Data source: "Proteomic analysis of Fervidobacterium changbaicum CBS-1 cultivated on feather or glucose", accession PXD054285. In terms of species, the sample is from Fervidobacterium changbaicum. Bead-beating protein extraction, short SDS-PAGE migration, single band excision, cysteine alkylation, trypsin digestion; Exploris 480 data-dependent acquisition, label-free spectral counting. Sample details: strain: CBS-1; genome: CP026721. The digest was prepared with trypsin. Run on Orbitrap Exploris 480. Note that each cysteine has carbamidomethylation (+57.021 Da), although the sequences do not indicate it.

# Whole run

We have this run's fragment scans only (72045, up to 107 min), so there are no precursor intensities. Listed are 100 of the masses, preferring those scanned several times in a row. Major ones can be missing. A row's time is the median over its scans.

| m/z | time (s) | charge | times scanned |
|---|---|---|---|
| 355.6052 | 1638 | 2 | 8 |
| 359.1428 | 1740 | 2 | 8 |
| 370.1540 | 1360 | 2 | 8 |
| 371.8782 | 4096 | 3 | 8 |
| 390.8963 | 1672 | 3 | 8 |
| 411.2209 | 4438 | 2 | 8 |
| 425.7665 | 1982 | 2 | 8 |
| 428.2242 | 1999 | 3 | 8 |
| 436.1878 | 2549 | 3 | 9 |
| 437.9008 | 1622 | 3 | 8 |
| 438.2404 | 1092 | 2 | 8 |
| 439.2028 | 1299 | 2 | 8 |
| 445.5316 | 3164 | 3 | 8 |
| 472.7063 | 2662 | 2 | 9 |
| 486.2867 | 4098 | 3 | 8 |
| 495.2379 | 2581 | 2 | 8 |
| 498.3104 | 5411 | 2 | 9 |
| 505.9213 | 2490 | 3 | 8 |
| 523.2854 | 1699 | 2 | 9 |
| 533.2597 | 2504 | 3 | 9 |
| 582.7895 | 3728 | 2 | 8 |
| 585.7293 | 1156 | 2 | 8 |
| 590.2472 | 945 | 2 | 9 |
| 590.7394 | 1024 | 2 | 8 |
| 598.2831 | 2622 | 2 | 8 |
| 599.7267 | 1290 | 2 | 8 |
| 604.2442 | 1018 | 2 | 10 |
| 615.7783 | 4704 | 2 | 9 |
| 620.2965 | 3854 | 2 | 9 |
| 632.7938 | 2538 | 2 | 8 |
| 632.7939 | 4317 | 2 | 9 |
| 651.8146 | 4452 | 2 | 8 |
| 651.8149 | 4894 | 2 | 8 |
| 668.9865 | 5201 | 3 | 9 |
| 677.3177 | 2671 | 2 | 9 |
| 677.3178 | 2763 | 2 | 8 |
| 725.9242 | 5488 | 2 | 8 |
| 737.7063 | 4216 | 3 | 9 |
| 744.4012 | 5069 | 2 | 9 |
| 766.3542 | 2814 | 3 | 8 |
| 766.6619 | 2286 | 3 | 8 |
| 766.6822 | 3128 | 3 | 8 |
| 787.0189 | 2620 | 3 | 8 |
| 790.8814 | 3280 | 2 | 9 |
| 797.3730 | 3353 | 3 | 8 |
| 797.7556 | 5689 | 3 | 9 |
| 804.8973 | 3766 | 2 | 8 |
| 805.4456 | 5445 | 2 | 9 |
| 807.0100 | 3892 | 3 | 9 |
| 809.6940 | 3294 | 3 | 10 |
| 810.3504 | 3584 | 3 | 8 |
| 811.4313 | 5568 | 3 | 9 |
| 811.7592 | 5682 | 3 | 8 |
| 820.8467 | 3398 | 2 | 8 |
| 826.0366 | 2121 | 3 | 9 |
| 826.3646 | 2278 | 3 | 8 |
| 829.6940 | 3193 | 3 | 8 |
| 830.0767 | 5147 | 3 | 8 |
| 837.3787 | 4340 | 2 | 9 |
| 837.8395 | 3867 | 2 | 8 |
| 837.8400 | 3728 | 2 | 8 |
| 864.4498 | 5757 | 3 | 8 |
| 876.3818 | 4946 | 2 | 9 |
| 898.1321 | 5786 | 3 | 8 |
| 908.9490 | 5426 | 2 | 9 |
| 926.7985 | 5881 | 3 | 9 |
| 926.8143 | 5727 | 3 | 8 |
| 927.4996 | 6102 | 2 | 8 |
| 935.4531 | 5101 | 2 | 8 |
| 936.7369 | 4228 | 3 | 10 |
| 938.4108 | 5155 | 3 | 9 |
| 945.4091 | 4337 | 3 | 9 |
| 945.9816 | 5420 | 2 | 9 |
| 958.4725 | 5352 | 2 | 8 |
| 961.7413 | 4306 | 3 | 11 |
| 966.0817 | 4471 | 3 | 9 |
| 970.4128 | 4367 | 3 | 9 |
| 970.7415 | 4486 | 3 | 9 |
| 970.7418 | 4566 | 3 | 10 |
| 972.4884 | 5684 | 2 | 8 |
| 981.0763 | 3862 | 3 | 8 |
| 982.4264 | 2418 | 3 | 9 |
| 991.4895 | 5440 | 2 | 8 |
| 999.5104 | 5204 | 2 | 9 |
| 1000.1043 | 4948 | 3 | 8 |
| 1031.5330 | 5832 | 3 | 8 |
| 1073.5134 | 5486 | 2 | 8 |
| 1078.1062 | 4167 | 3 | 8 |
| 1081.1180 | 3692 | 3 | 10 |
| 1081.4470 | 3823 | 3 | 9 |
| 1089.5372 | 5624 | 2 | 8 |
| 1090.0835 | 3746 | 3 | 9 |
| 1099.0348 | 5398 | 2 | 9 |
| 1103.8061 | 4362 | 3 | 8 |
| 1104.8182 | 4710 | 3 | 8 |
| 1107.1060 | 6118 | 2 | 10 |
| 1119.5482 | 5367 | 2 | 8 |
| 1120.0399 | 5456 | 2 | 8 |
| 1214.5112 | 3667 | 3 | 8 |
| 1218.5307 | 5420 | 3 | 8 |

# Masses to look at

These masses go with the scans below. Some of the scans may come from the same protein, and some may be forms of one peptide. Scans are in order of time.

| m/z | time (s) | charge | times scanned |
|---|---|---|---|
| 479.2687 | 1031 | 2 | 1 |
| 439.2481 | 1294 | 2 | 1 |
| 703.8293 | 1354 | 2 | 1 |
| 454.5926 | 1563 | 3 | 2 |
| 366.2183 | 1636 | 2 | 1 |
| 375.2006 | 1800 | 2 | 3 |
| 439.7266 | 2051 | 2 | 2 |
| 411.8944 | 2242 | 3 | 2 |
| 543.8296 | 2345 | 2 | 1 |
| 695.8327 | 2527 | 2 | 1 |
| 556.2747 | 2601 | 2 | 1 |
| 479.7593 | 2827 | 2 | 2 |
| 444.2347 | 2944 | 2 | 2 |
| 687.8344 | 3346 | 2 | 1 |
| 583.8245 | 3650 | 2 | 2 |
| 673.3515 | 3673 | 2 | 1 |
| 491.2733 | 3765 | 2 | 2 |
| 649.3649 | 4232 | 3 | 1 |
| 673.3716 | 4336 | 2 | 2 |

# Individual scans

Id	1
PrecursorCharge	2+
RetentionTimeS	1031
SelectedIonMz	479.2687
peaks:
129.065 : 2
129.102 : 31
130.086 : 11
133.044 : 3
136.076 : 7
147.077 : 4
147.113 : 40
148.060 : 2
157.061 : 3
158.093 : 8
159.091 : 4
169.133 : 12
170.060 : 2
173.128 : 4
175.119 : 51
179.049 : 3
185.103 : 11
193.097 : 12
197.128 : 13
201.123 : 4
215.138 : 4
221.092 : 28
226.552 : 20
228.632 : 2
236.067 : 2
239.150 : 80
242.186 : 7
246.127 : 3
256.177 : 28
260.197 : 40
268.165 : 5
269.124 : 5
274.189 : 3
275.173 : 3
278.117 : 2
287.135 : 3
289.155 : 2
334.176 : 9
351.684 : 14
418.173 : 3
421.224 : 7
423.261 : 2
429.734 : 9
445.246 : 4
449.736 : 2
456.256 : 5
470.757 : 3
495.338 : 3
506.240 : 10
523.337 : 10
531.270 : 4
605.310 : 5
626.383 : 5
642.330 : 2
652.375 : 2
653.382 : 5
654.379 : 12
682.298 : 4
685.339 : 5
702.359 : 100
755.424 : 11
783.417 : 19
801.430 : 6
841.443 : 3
Identified fragments:
175.119 y1 +R
506.240 y4 +AME
605.310 y5 +V
702.359 y6 +P
351.684 y6++
429.734 y7++ +R
256.177 b2 +VR
523.337 b5 +PVA
654.379 b6 +M
783.417 b7 +E
158.093 y1-NH3
287.135 y2-NH3
418.173 y3-NH3
685.339 y6-NH3
841.443 y7-NH3
421.224 y7-NH3++
239.150 b2-NH3
495.338 a5
626.383 a6
755.424 a7
470.757 parent-NH3++
169.133 internal-PV-CO
197.128 internal-PV
268.165 internal-PVA
Possible identities: {"VRPVAMER": 0.99}

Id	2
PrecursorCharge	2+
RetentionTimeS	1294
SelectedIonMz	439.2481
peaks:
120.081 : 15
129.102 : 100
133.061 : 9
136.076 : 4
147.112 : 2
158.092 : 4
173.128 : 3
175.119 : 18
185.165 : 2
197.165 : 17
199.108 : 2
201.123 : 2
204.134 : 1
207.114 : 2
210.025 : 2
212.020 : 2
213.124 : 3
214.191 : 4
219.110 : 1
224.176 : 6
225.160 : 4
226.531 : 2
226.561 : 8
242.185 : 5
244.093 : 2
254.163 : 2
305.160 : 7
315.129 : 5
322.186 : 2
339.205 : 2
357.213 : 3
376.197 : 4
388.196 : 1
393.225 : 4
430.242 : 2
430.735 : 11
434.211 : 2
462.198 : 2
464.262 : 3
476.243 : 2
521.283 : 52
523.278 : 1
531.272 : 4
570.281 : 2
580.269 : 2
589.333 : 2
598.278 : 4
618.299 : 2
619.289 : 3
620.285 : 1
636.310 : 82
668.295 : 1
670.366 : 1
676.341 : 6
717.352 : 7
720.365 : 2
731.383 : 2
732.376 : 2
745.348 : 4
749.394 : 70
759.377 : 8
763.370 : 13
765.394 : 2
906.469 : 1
Identified fragments:
175.119 y1 +R
322.186 y2 +F
393.225 y3 +A
464.262 y4 +A
521.283 y5 +G
636.310 y6 +D
749.394 y7 +L
242.185 b2 +KL
357.213 b3 +D
158.092 y1-NH3
305.160 y2-NH3
376.197 y3-NH3
618.299 y6-H2O
619.289 y6-NH3
731.383 y7-H2O
224.176 b2-H2O
225.160 b2-NH3
339.205 b3-H2O
199.108 b4-NH3++
214.191 a2
430.242 parent-H2O++
430.735 parent-NH3++
244.093 internal-DGA
315.129 internal-DGAA
120.081 imm(F)
Possible identities: {"KLDGAAFR": 0.99}

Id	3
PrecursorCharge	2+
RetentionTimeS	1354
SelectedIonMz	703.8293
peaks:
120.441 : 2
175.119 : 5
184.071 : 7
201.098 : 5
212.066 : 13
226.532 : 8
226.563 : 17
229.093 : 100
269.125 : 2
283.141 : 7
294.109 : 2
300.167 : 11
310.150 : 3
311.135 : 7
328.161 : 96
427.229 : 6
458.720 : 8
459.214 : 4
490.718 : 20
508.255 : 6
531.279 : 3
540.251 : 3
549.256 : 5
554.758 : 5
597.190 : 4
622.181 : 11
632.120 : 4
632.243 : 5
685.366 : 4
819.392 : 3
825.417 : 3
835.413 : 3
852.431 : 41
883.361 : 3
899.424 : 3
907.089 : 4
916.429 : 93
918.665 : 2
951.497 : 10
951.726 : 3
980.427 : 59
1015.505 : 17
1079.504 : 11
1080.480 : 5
Identified fragments:
175.119 y1 +R
508.255 y4 +VM[Oxidation]S
980.427 y8
490.718 y8++
1079.504 y9 +V
540.251 y9++
229.093 b2 +NN
328.161 b3 +V
427.229 b4 +V
916.429 y8-CH4SO
458.720 y8-CH4SO++
1015.505 y9-CH4SO
212.066 b2-NH3
310.150 b3-H2O
311.135 b3-NH3
201.098 a2
300.167 a3
Possible identities: {"NNVVPNM[Oxidation]NVM[Oxidation]SR": 0.99}

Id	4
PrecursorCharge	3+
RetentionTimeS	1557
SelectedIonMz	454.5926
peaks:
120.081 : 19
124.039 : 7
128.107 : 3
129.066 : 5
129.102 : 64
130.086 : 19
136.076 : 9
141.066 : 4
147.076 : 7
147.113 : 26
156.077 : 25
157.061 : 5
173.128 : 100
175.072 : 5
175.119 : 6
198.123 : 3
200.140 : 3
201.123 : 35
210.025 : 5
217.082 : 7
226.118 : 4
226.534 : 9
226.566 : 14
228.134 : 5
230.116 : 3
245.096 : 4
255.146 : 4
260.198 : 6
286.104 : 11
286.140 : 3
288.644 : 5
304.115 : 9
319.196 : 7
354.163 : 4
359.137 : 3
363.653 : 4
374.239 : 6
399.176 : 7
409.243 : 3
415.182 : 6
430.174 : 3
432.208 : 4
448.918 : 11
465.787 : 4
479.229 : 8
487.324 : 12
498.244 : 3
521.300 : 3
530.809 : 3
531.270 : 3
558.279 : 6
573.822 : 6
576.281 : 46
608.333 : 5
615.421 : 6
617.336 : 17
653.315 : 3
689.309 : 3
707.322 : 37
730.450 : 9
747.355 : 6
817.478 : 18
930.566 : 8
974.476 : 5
Identified fragments:
147.113 y1 +K
260.198 y2 +I
374.239 y3 +N
487.324 y4 +L
615.421 y5 +K
730.450 y6 +D
817.478 y7 +S
409.243 y7++
930.566 y8 +L
465.787 y8++
573.822 y10++ +SE
617.336 y11++ +S
432.208 b4
747.355 b7 +LSD
608.333 b11++
129.102 y1-H2O
130.086 y1-NH3
521.300 y9-H2O++
198.123 b2-H2O
286.140 b3-NH3
415.182 b4-NH3
448.918 parent-NH3+++
286.104 internal-SSE-H2O
304.115 internal-SSE
Possible identities: {"KSSELSDKLNIK": 0.70, "KSSELSDKLNLK": 0.25}

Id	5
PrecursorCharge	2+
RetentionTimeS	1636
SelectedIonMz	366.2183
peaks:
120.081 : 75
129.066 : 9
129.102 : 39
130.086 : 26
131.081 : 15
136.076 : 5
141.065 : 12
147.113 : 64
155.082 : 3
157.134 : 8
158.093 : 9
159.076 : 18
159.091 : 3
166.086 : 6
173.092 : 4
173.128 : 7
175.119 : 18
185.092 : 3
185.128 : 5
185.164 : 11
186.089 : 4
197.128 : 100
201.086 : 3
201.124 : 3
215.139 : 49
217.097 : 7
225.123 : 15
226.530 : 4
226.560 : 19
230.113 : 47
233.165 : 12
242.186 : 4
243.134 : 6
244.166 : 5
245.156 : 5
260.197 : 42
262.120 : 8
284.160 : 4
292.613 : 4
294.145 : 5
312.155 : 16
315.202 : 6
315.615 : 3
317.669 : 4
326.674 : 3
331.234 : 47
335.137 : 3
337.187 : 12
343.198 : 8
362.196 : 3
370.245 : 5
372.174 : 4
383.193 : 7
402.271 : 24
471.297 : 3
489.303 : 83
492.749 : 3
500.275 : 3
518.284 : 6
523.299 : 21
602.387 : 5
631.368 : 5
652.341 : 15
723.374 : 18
Identified fragments:
147.113 y1 +K
260.197 y2 +L
331.234 y3 +A
402.271 y4 +A
489.303 y5 +S
245.156 y5++
602.387 y6 +L
243.134 b2 +EL
129.102 y1-H2O
130.086 y1-NH3
242.186 y2-H2O
471.297 y5-H2O
225.123 b2-H2O
312.155 b3-H2O
383.193 b4-H2O
215.139 a2
230.113 internal-SAA
343.198 internal-LSAA
Possible identities: {"ELSAALK": 0.99}

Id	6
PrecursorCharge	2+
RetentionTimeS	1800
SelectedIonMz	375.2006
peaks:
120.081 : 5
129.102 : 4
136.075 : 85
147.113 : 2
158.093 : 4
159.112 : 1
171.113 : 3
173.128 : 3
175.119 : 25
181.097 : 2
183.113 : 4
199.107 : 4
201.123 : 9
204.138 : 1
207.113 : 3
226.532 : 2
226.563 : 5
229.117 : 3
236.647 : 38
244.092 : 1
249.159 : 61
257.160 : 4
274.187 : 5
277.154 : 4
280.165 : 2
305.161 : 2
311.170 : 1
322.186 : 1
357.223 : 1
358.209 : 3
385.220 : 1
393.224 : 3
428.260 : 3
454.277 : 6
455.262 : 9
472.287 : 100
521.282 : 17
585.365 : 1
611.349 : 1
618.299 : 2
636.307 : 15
Compared with scan 2, the neutral mass is about 128.10 Da lighter. The peaks in common include that scan's y1, y2, y3, y5 and y6. Shifted by that mass: scan 2's b3 to 229.117 (b2 here).
Identified fragments:
175.119 y1 +R
322.186 y2 +F
393.224 y3 +A
521.282 y5 +GA
636.307 y6 +D
229.117 b2 +LD
158.093 y1-NH3
305.161 y2-NH3
618.299 y6-H2O
201.123 a2
120.081 imm(F)
Possible identities: {"LDGAAFR": 0.99}

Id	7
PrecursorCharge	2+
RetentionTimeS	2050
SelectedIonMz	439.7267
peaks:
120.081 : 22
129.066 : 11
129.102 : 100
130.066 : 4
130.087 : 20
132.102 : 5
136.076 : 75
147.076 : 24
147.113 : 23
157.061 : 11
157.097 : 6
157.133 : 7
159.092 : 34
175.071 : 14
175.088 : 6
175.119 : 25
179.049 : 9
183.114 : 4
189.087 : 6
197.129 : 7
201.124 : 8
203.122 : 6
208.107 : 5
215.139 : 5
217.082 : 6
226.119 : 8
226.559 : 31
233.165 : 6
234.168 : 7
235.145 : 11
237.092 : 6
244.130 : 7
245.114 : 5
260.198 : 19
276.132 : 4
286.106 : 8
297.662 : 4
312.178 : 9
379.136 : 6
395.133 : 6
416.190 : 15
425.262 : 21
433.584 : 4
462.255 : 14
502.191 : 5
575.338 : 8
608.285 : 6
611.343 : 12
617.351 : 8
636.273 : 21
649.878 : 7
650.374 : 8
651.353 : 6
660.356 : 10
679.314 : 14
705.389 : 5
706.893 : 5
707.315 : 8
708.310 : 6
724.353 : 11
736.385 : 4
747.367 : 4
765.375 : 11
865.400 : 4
Identified fragments:
132.102 y1 +L
260.198 y2 +K
462.255 y4 +SD
575.338 y5 +L
175.071 b2 +SS
157.061 b2-H2O
286.106 b3-H2O
147.076 a2
Possible identities: {"SSELSDKL": 0.80, "something else": 0.20}

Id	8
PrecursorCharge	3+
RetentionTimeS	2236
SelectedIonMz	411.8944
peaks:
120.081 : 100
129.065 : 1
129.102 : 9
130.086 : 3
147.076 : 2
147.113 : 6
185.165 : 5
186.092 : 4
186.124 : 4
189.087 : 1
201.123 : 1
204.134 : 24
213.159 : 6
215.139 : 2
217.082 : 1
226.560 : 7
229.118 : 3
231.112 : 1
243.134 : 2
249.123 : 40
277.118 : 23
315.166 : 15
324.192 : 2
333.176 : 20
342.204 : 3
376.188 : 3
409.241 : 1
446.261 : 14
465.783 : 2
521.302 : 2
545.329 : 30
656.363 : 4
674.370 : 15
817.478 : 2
Identified fragments:
147.113 y1 +K
817.478 y7
409.241 y7++
465.783 y8++ +L
129.102 y1-H2O
130.086 y1-NH3
521.302 y9-H2O++
147.076 a2
Possible identities: {"SSELSDKLNIK": 0.65, "SSELSDKLNLK": 0.25}

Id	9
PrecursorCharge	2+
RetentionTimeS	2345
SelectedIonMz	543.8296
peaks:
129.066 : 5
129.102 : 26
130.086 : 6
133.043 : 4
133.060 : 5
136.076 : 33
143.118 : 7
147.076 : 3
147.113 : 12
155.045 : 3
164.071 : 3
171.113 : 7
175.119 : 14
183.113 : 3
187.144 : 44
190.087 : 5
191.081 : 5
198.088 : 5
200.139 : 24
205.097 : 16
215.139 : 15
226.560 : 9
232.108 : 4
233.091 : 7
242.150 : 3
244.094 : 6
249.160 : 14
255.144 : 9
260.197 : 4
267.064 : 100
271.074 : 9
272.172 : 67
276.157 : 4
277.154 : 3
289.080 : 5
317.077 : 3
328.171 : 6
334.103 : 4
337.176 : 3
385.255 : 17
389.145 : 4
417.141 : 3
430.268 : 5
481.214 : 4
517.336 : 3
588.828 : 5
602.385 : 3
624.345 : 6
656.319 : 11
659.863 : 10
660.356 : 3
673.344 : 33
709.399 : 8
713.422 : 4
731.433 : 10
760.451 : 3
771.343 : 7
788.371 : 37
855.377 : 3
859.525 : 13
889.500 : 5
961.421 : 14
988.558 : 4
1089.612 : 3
Relative to scan 5, the neutral mass is about 355.22 Da heavier. Recurring here: scan 5's y1, y2 and y6.
Identified fragments:
147.113 y1 +K
260.197 y2 +L
602.385 y6
731.433 y7 +E
859.525 y8 +K
430.268 y8++
129.102 y1-H2O
130.086 y1-NH3
713.422 y7-H2O
200.139 a2
Possible identities: {"NIKELSAALK": 0.80, "something else": 0.20}

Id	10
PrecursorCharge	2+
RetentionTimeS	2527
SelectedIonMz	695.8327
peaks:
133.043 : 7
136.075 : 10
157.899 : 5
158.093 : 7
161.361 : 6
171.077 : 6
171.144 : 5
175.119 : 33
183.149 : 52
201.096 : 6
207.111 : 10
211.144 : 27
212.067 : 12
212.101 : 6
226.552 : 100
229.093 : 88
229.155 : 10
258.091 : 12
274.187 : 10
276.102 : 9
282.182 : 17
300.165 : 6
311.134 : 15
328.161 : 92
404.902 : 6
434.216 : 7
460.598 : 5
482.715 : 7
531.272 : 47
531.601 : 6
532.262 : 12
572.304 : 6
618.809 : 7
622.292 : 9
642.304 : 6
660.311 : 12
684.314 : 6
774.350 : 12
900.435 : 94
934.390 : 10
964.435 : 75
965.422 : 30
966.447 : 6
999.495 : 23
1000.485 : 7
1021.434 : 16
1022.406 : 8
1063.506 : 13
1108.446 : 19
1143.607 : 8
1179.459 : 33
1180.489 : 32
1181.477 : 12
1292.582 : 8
Compared with scan 3, the neutral mass is about 15.99 Da lighter. Shared peaks include that scan's b2, b3 and y1. Shifted by that mass, divided by the ion's charge: scan 3's y8 to 964.435, y8++ to 482.715, y9 to 1063.506, y9++ to 532.262.
Identified fragments:
175.119 y1 +R
622.292 y5
964.435 y8 +PNM
482.715 y8++
1063.506 y9 +V
532.262 y9++
229.093 b2 +NN
328.161 b3 +V
158.093 y1-NH3
900.435 y8-CH4SO
212.067 b2-NH3
311.134 b3-NH3
201.096 a2
300.165 a3
Possible identities: {"NNVVPNMNVM[Oxidation]SR": 0.70, "NNVVPNM[Oxidation]NVMSR": 0.20}

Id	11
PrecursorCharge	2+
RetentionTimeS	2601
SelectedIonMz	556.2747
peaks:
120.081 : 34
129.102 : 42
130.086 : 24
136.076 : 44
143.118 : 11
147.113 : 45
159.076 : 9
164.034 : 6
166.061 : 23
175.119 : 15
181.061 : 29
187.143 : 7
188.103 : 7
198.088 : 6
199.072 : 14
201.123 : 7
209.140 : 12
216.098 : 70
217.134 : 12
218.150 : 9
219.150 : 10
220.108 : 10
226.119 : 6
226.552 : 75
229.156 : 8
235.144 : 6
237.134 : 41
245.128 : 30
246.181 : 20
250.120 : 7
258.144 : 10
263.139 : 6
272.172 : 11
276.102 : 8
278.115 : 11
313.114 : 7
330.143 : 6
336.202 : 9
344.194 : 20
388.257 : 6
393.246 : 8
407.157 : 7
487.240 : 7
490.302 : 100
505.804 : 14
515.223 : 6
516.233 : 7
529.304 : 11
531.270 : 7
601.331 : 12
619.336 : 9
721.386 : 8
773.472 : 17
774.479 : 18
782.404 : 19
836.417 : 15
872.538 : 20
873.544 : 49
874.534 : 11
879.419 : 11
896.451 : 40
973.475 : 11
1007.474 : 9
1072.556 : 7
Identified fragments:
147.113 y1 +K
246.181 y2 +V
393.246 y3 +F
490.302 y4 +P
619.336 y5 +E
782.404 y6 +Y
896.451 y7 +N
216.098 b2 +SQ
330.143 b3 +N
129.102 y1-H2O
130.086 y1-NH3
229.156 y2-NH3
601.331 y5-H2O
879.419 y7-NH3
1007.474 y8-NH3
198.088 b2-H2O
199.072 b2-NH3
313.114 b3-NH3
188.103 a2
217.134 internal-PF-CO
245.128 internal-PF
250.120 internal-NY-CO
278.115 internal-NY
344.194 internal-PFV
407.157 internal-NYE
120.081 imm(F)
136.076 imm(Y)
Possible identities: {"SQNYEPFVK": 0.99}

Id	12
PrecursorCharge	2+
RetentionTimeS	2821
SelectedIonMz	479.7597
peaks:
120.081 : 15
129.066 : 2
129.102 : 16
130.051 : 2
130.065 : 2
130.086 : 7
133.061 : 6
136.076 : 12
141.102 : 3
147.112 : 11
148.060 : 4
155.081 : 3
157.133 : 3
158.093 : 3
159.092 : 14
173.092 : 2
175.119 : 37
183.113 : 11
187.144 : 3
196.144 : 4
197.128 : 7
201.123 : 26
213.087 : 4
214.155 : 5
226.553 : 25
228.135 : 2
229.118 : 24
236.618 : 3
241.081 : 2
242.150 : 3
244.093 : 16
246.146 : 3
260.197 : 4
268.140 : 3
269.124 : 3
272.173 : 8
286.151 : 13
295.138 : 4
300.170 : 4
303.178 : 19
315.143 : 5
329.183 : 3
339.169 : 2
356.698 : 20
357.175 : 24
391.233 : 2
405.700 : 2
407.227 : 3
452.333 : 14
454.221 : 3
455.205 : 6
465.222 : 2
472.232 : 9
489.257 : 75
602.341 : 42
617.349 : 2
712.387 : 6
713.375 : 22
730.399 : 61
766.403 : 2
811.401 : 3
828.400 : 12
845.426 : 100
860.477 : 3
Identified fragments:
175.119 y1 +R
303.178 y2 +Q
489.257 y3 +W
602.341 y4 +I
730.399 y5 +Q
845.426 y6 +D
229.118 b2 +ID
357.175 b3 +Q
158.093 y1-NH3
286.151 y2-NH3
472.232 y3-NH3
713.375 y5-NH3
828.400 y6-NH3
339.169 b3-H2O
201.123 a2
329.183 a3
214.155 internal-QI-CO
242.150 internal-QI
244.093 internal-DQ
272.173 internal-IW-CO
300.170 internal-IW
315.143 internal-WQ
159.092 imm(W)
Possible identities: {"IDQIWQR": 0.99}

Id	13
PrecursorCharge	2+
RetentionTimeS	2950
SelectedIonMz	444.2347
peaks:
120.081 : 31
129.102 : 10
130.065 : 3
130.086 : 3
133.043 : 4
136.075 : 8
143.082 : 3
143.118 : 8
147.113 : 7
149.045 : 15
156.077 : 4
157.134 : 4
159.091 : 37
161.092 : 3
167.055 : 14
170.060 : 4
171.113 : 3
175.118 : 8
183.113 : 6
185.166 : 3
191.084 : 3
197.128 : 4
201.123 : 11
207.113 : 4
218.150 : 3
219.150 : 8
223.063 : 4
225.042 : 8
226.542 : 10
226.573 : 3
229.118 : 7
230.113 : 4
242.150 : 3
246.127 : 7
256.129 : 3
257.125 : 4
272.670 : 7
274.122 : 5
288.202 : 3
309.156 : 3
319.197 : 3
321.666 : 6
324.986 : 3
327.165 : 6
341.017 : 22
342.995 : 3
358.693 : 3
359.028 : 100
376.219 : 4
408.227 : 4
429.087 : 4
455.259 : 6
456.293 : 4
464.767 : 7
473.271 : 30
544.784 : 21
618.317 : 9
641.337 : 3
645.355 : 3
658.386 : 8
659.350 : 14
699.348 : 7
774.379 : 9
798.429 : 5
Identified fragments:
147.113 y1 +K
218.150 y2 +A
319.197 y3 +T
376.219 y4 +G
473.271 y5 +P
659.350 y6 +W
774.379 y7 +D
229.118 b2 +LD
129.102 y1-H2O
130.086 y1-NH3
455.259 y5-H2O
641.337 y6-H2O
321.666 y6-NH3++
201.123 a2
230.113 internal-GTA
256.129 internal-PGT
327.165 internal-PGTA
159.091 imm(W)
Possible identities: {"LDWPGTAK": 0.99}

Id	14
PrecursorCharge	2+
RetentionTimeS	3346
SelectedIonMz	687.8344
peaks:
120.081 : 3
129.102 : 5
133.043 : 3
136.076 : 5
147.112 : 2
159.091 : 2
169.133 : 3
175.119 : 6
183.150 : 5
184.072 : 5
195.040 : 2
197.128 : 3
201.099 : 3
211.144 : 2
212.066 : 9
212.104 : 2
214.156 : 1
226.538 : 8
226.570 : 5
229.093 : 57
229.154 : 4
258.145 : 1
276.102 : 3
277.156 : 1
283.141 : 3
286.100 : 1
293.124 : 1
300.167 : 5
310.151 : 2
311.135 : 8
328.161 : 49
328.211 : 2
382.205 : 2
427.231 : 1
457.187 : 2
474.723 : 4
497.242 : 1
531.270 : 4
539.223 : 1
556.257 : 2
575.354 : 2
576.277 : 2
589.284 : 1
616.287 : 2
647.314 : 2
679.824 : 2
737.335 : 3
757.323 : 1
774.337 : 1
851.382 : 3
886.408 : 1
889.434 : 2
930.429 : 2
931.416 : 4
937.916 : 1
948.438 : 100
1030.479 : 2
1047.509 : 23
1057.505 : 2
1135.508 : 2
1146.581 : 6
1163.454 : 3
Relative to scan 3, the neutral mass is about 31.99 Da lighter. Shared peaks include that scan's b2, b3, b4 and y1. Shifted by that mass, divided by the ion's charge: scan 3's y8 to 948.438, y8++ to 474.723, y9 to 1047.509.
Identified fragments:
175.119 y1 +R
737.335 y6
851.382 y7 +N
948.438 y8 +P
474.723 y8++
1047.509 y9 +V
1146.581 y10 +V
229.093 b2 +NN
328.161 b3 +V
427.231 b4 +V
589.284 y5-NH3
930.429 y8-H2O
931.416 y8-NH3
1030.479 y9-NH3
212.066 b2-NH3
310.151 b3-H2O
311.135 b3-NH3
201.099 a2
300.167 a3
169.133 internal-VP-CO
197.128 internal-VP
212.104 internal-PN
457.187 internal-PNMN
556.257 internal-PNMNV
Possible identities: {"NNVVPNMNVMSR": 0.99}

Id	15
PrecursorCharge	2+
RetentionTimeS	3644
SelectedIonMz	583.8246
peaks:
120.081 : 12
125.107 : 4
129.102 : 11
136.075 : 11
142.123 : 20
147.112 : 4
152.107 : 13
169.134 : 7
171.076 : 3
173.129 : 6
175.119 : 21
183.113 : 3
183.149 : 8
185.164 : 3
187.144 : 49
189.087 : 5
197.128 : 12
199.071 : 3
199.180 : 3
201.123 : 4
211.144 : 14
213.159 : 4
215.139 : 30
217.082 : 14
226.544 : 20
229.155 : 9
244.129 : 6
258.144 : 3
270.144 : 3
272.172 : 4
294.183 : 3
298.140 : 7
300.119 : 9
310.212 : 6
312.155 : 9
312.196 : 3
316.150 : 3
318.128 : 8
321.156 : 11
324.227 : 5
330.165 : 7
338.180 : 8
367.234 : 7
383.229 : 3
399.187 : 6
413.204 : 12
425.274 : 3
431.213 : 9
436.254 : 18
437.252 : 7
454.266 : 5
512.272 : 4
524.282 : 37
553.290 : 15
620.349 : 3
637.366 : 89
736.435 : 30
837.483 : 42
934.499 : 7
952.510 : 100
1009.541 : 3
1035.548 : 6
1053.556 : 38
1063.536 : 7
Identified fragments:
175.119 y1 +R
338.180 y2 +Y
437.252 y3 +V
524.282 y4 +S
637.366 y5 +L
736.435 y6 +V
837.483 y7 +T
952.510 y8 +D
1053.556 y9 +T
215.139 b2 +LT
330.165 b3 +D
431.213 b4 +T
321.156 y2-NH3
934.499 y8-H2O
1035.548 y9-H2O
197.128 b2-H2O
312.155 b3-H2O
413.204 b4-H2O
512.272 b5-H2O
187.144 a2
173.129 internal-TV-CO
183.113 internal-TV-H2O
185.164 internal-VL-CO
189.087 internal-TD-CO
199.071 internal-TD-H2O
201.123 internal-TV
213.159 internal-VL
217.082 internal-TD
298.140 internal-DTV-H2O
300.119 internal-TDT-H2O
316.150 internal-DTV
318.128 internal-TDT
136.075 imm(Y)
Possible identities: {"LTDTVLSVYR": 0.99}

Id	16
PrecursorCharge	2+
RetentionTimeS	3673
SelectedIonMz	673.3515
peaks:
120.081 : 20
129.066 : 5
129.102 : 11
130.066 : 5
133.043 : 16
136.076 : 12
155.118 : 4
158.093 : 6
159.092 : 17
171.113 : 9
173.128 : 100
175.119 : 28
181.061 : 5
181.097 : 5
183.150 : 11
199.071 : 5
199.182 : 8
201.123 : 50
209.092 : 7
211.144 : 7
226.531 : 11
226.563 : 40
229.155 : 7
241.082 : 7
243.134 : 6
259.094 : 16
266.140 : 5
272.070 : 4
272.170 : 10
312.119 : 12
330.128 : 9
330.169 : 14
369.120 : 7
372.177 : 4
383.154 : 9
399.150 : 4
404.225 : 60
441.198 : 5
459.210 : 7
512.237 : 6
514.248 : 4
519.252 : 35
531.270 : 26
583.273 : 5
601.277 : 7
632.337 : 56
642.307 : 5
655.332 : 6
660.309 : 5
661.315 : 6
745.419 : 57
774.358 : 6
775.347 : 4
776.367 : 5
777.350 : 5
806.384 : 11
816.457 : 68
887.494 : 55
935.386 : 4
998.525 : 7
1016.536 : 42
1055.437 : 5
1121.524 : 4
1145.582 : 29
Identified fragments:
175.119 y1 +R
404.225 y4 +GAT
519.252 y5 +D
632.337 y6 +I
745.419 y7 +L
816.457 y8 +A
887.494 y9 +A
1016.536 y10 +E
1145.582 y11 +E
201.123 b2 +SL
330.169 b3 +E
459.210 b4 +E
601.277 b6 +AA
158.093 y1-NH3
998.525 y10-H2O
441.198 b4-H2O
512.237 b5-H2O
583.273 b6-H2O
173.128 a2
129.066 internal-GA
241.082 internal-EE-H2O
243.134 internal-LE
259.094 internal-EE
312.119 internal-EEA-H2O
330.128 internal-EEA
372.177 internal-LEE
Possible identities: {"SLEEAALIDGATR": 0.99}

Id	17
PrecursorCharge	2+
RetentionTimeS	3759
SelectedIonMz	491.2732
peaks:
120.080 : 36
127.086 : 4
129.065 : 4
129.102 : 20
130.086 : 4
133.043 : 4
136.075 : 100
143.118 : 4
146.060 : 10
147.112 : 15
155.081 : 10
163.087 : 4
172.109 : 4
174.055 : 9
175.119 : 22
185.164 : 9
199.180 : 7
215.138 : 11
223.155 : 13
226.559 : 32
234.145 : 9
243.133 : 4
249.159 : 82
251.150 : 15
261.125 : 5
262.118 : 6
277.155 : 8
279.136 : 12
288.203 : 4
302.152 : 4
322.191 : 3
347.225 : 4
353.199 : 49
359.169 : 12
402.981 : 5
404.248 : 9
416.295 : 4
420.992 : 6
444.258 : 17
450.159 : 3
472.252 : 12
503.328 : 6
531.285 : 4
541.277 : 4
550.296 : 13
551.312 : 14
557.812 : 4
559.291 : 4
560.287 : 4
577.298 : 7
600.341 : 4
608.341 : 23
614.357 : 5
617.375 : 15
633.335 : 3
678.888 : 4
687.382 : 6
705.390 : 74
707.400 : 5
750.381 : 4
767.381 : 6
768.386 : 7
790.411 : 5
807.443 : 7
Identified fragments:
147.112 y1 +K
234.145 y2 +S
347.225 y3 +L
404.248 y4 +G
551.312 y5 +F
608.341 y6 +G
705.390 y7 +P
353.199 y7++
277.155 b2 +YI
129.102 y1-H2O
130.086 y1-NH3
687.382 y7-H2O
560.287 b5-H2O
249.159 a2
127.086 internal-PG-CO
155.081 internal-PG
262.118 internal-GFG
359.169 internal-PGFG
472.252 internal-PGFGL
120.080 imm(F)
136.075 imm(Y)
Possible identities: {"YIPGFGLSK": 0.99}

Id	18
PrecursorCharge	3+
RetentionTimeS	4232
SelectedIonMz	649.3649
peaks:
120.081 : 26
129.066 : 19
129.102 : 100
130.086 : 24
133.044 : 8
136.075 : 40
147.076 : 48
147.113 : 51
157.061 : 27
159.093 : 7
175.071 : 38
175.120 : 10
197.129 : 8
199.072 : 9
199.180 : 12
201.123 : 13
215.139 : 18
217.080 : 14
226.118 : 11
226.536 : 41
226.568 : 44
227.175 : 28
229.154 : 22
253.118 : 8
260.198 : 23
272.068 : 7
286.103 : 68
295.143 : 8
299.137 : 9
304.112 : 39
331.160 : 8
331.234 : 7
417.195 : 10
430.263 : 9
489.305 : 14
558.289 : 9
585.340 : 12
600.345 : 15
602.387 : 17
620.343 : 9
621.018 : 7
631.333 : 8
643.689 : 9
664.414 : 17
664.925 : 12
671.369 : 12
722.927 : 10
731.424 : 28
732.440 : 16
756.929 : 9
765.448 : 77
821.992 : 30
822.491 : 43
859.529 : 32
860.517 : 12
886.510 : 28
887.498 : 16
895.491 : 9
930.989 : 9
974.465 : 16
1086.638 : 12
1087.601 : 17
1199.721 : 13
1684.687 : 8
Against scan 5, the neutral mass is about 1214.65 Da heavier. Recurring here: scan 5's y1, y2, y3, y5 and y6.
Identified fragments:
147.113 y1 +K
260.198 y2 +L
331.234 y3 +A
489.305 y5 +SA
602.387 y6 +L
731.424 y7 +E
859.529 y8 +K
430.263 y8++
1086.638 y10 +NI
1199.721 y11 +L
664.414 y12++ +K
765.448 y14++ +SD
821.992 y15++ +L
886.510 y16++ +E
175.071 b2 +SS
304.112 b3 +E
417.195 b4 +L
974.465 b9
129.102 y1-H2O
130.086 y1-NH3
756.929 y14-NH3++
157.061 b2-H2O
286.103 b3-H2O
147.076 a2
643.689 parent-NH3+++
199.072 internal-SE-H2O
201.123 internal-LS
217.080 internal-SE
331.160 internal-SDK
822.491 y15++ isotope
Possible identities: {"SSELSDKLNIKELSAALK": 0.99}

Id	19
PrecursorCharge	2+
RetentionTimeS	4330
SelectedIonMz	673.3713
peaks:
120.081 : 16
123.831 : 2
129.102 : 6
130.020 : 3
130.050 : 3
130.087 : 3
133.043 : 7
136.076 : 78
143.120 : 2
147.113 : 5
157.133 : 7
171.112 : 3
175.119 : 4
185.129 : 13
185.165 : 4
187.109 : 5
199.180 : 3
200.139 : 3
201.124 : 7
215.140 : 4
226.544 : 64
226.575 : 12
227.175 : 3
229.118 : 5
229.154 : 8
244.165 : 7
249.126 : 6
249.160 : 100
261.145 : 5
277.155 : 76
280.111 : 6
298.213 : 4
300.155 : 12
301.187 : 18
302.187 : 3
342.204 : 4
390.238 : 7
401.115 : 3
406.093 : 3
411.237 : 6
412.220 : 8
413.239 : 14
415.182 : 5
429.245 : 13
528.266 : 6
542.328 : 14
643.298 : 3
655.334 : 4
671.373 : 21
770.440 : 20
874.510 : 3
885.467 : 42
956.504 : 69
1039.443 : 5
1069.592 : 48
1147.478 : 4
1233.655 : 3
Identified fragments:
147.113 y1 +K
244.165 y2 +P
301.187 y3 +G
429.245 y4 +Q
542.328 y5 +I
671.373 y6 +E
770.440 y7 +V
885.467 y8 +D
956.504 y9 +A
1069.592 y10 +L
277.155 b2 +LY
390.238 b3 +L
129.102 y1-H2O
130.087 y1-NH3
411.237 y4-H2O
412.220 y4-NH3
249.160 a2
157.133 internal-LA-CO
185.129 internal-LA
201.124 internal-VE-CO
229.118 internal-VE
300.155 internal-LAD
342.204 internal-VEI
415.182 internal-ADVE
136.076 imm(Y)
Possible identities: {"LYLADVEIQGPK": 0.99}

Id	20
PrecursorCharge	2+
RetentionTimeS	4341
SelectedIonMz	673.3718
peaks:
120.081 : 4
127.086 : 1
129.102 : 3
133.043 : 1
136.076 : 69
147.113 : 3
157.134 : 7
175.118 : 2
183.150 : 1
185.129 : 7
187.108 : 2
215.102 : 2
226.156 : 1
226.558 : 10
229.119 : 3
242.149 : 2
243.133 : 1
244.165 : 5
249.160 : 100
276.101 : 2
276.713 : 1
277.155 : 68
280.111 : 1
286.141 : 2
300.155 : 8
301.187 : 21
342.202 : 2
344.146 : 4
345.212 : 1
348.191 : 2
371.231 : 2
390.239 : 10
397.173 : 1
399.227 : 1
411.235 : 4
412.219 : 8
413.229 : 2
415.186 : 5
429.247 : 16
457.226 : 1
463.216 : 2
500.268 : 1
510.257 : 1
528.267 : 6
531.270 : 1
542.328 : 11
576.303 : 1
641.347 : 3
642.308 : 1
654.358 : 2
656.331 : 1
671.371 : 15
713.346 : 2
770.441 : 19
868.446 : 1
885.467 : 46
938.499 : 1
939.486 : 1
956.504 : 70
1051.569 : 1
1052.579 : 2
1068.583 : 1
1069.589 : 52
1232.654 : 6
Same precursor as scan 19 and at about the same time. The peaks in common include scan 19's y3, y4, y5, y6, y7, y8, y9 and y10.
Identified fragments:
147.113 y1 +K
244.165 y2 +P
301.187 y3 +G
429.247 y4 +Q
542.328 y5 +I
671.371 y6 +E
770.441 y7 +V
885.467 y8 +D
956.504 y9 +A
1069.589 y10 +L
1232.654 y11 +Y
277.155 b2 +LY
390.239 b3 +L
576.303 b5 +AD
129.102 y1-H2O
226.156 y2-H2O
411.235 y4-H2O
412.219 y4-NH3
868.446 y8-NH3
938.499 y9-H2O
939.486 y9-NH3
1051.569 y10-H2O
249.160 a2
157.134 internal-LA-CO
185.129 internal-LA
187.108 internal-DV-CO
215.102 internal-DV
229.119 internal-VE
242.149 internal-IQ
243.133 internal-EI
286.141 internal-ADV
300.155 internal-LAD
342.202 internal-VEI
344.146 internal-DVE
348.191 internal-YLA
415.186 internal-ADVE
457.226 internal-DVEI
463.216 internal-YLAD
136.076 imm(Y)
1052.579 y10-H2O isotope
Possible identities: {"LYLADVEIQGPK": 0.99}

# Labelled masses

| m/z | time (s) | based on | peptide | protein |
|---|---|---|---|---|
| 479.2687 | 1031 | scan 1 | VRPVAMER | ABC transporter permease (A0ABX5QQS1) |
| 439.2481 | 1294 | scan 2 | KLDGAAFR | ABC transporter permease (A0ABX5QQS1) |
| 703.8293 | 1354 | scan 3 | NNVVPNM[Oxidation]NVM[Oxidation]SR | ABC transporter permease (A0ABX5QQS1) |
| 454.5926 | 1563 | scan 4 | KSSELSDKLNIK (I or L uncertain) | ABC transporter permease (A0ABX5QQS1) |
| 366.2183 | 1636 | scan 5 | ELSAALK | ABC transporter permease (A0ABX5QQS1) |
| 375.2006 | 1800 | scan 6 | LDGAAFR | ABC transporter permease (A0ABX5QQS1) |
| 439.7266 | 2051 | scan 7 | SSELSDKL (uncertain) | ABC transporter permease (A0ABX5QQS1), if the peptide is right |
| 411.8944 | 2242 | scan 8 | SSELSDKLNIK (I or L uncertain) | ABC transporter permease (A0ABX5QQS1) |
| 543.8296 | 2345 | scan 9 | NIKELSAALK (uncertain) | ABC transporter permease (A0ABX5QQS1), if the peptide is right |
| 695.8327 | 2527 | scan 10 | NNVVPNMNVM[Oxidation]SR (site uncertain) | ABC transporter permease (A0ABX5QQS1) |
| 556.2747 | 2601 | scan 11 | SQNYEPFVK | ABC transporter permease (A0ABX5QQS1) |
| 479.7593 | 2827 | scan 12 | IDQIWQR | ABC transporter permease (A0ABX5QQS1) |
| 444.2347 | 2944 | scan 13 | LDWPGTAK | ABC transporter permease (A0ABX5QQS1) |
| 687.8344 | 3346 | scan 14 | NNVVPNMNVMSR | ABC transporter permease (A0ABX5QQS1) |
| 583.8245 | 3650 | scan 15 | LTDTVLSVYR | ABC transporter permease (A0ABX5QQS1) |
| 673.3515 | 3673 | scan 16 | SLEEAALIDGATR | ABC transporter permease (A0ABX5QQS1) |
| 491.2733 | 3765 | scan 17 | YIPGFGLSK | ABC transporter permease (A0ABX5QQS1) |
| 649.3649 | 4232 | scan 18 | SSELSDKLNIKELSAALK | ABC transporter permease (A0ABX5QQS1) |
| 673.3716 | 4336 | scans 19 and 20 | LYLADVEIQGPK | ABC transporter permease (A0ABX5QQS1) |

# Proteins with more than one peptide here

- Scans 1, 2, 3, 4, 5, 6, 8, 10, 11, 12, 13, 14, 15, 16, 17, 18, 19 and 20: 15 peptides of ABC transporter permease (CBS1_02375, A0ABX5QQS1). These scans cover residues 467-474, 484-492, 496-507, 518-581, 656-664 and 693-705 of its 803 residues. Scans 7 and 9 may belong here too.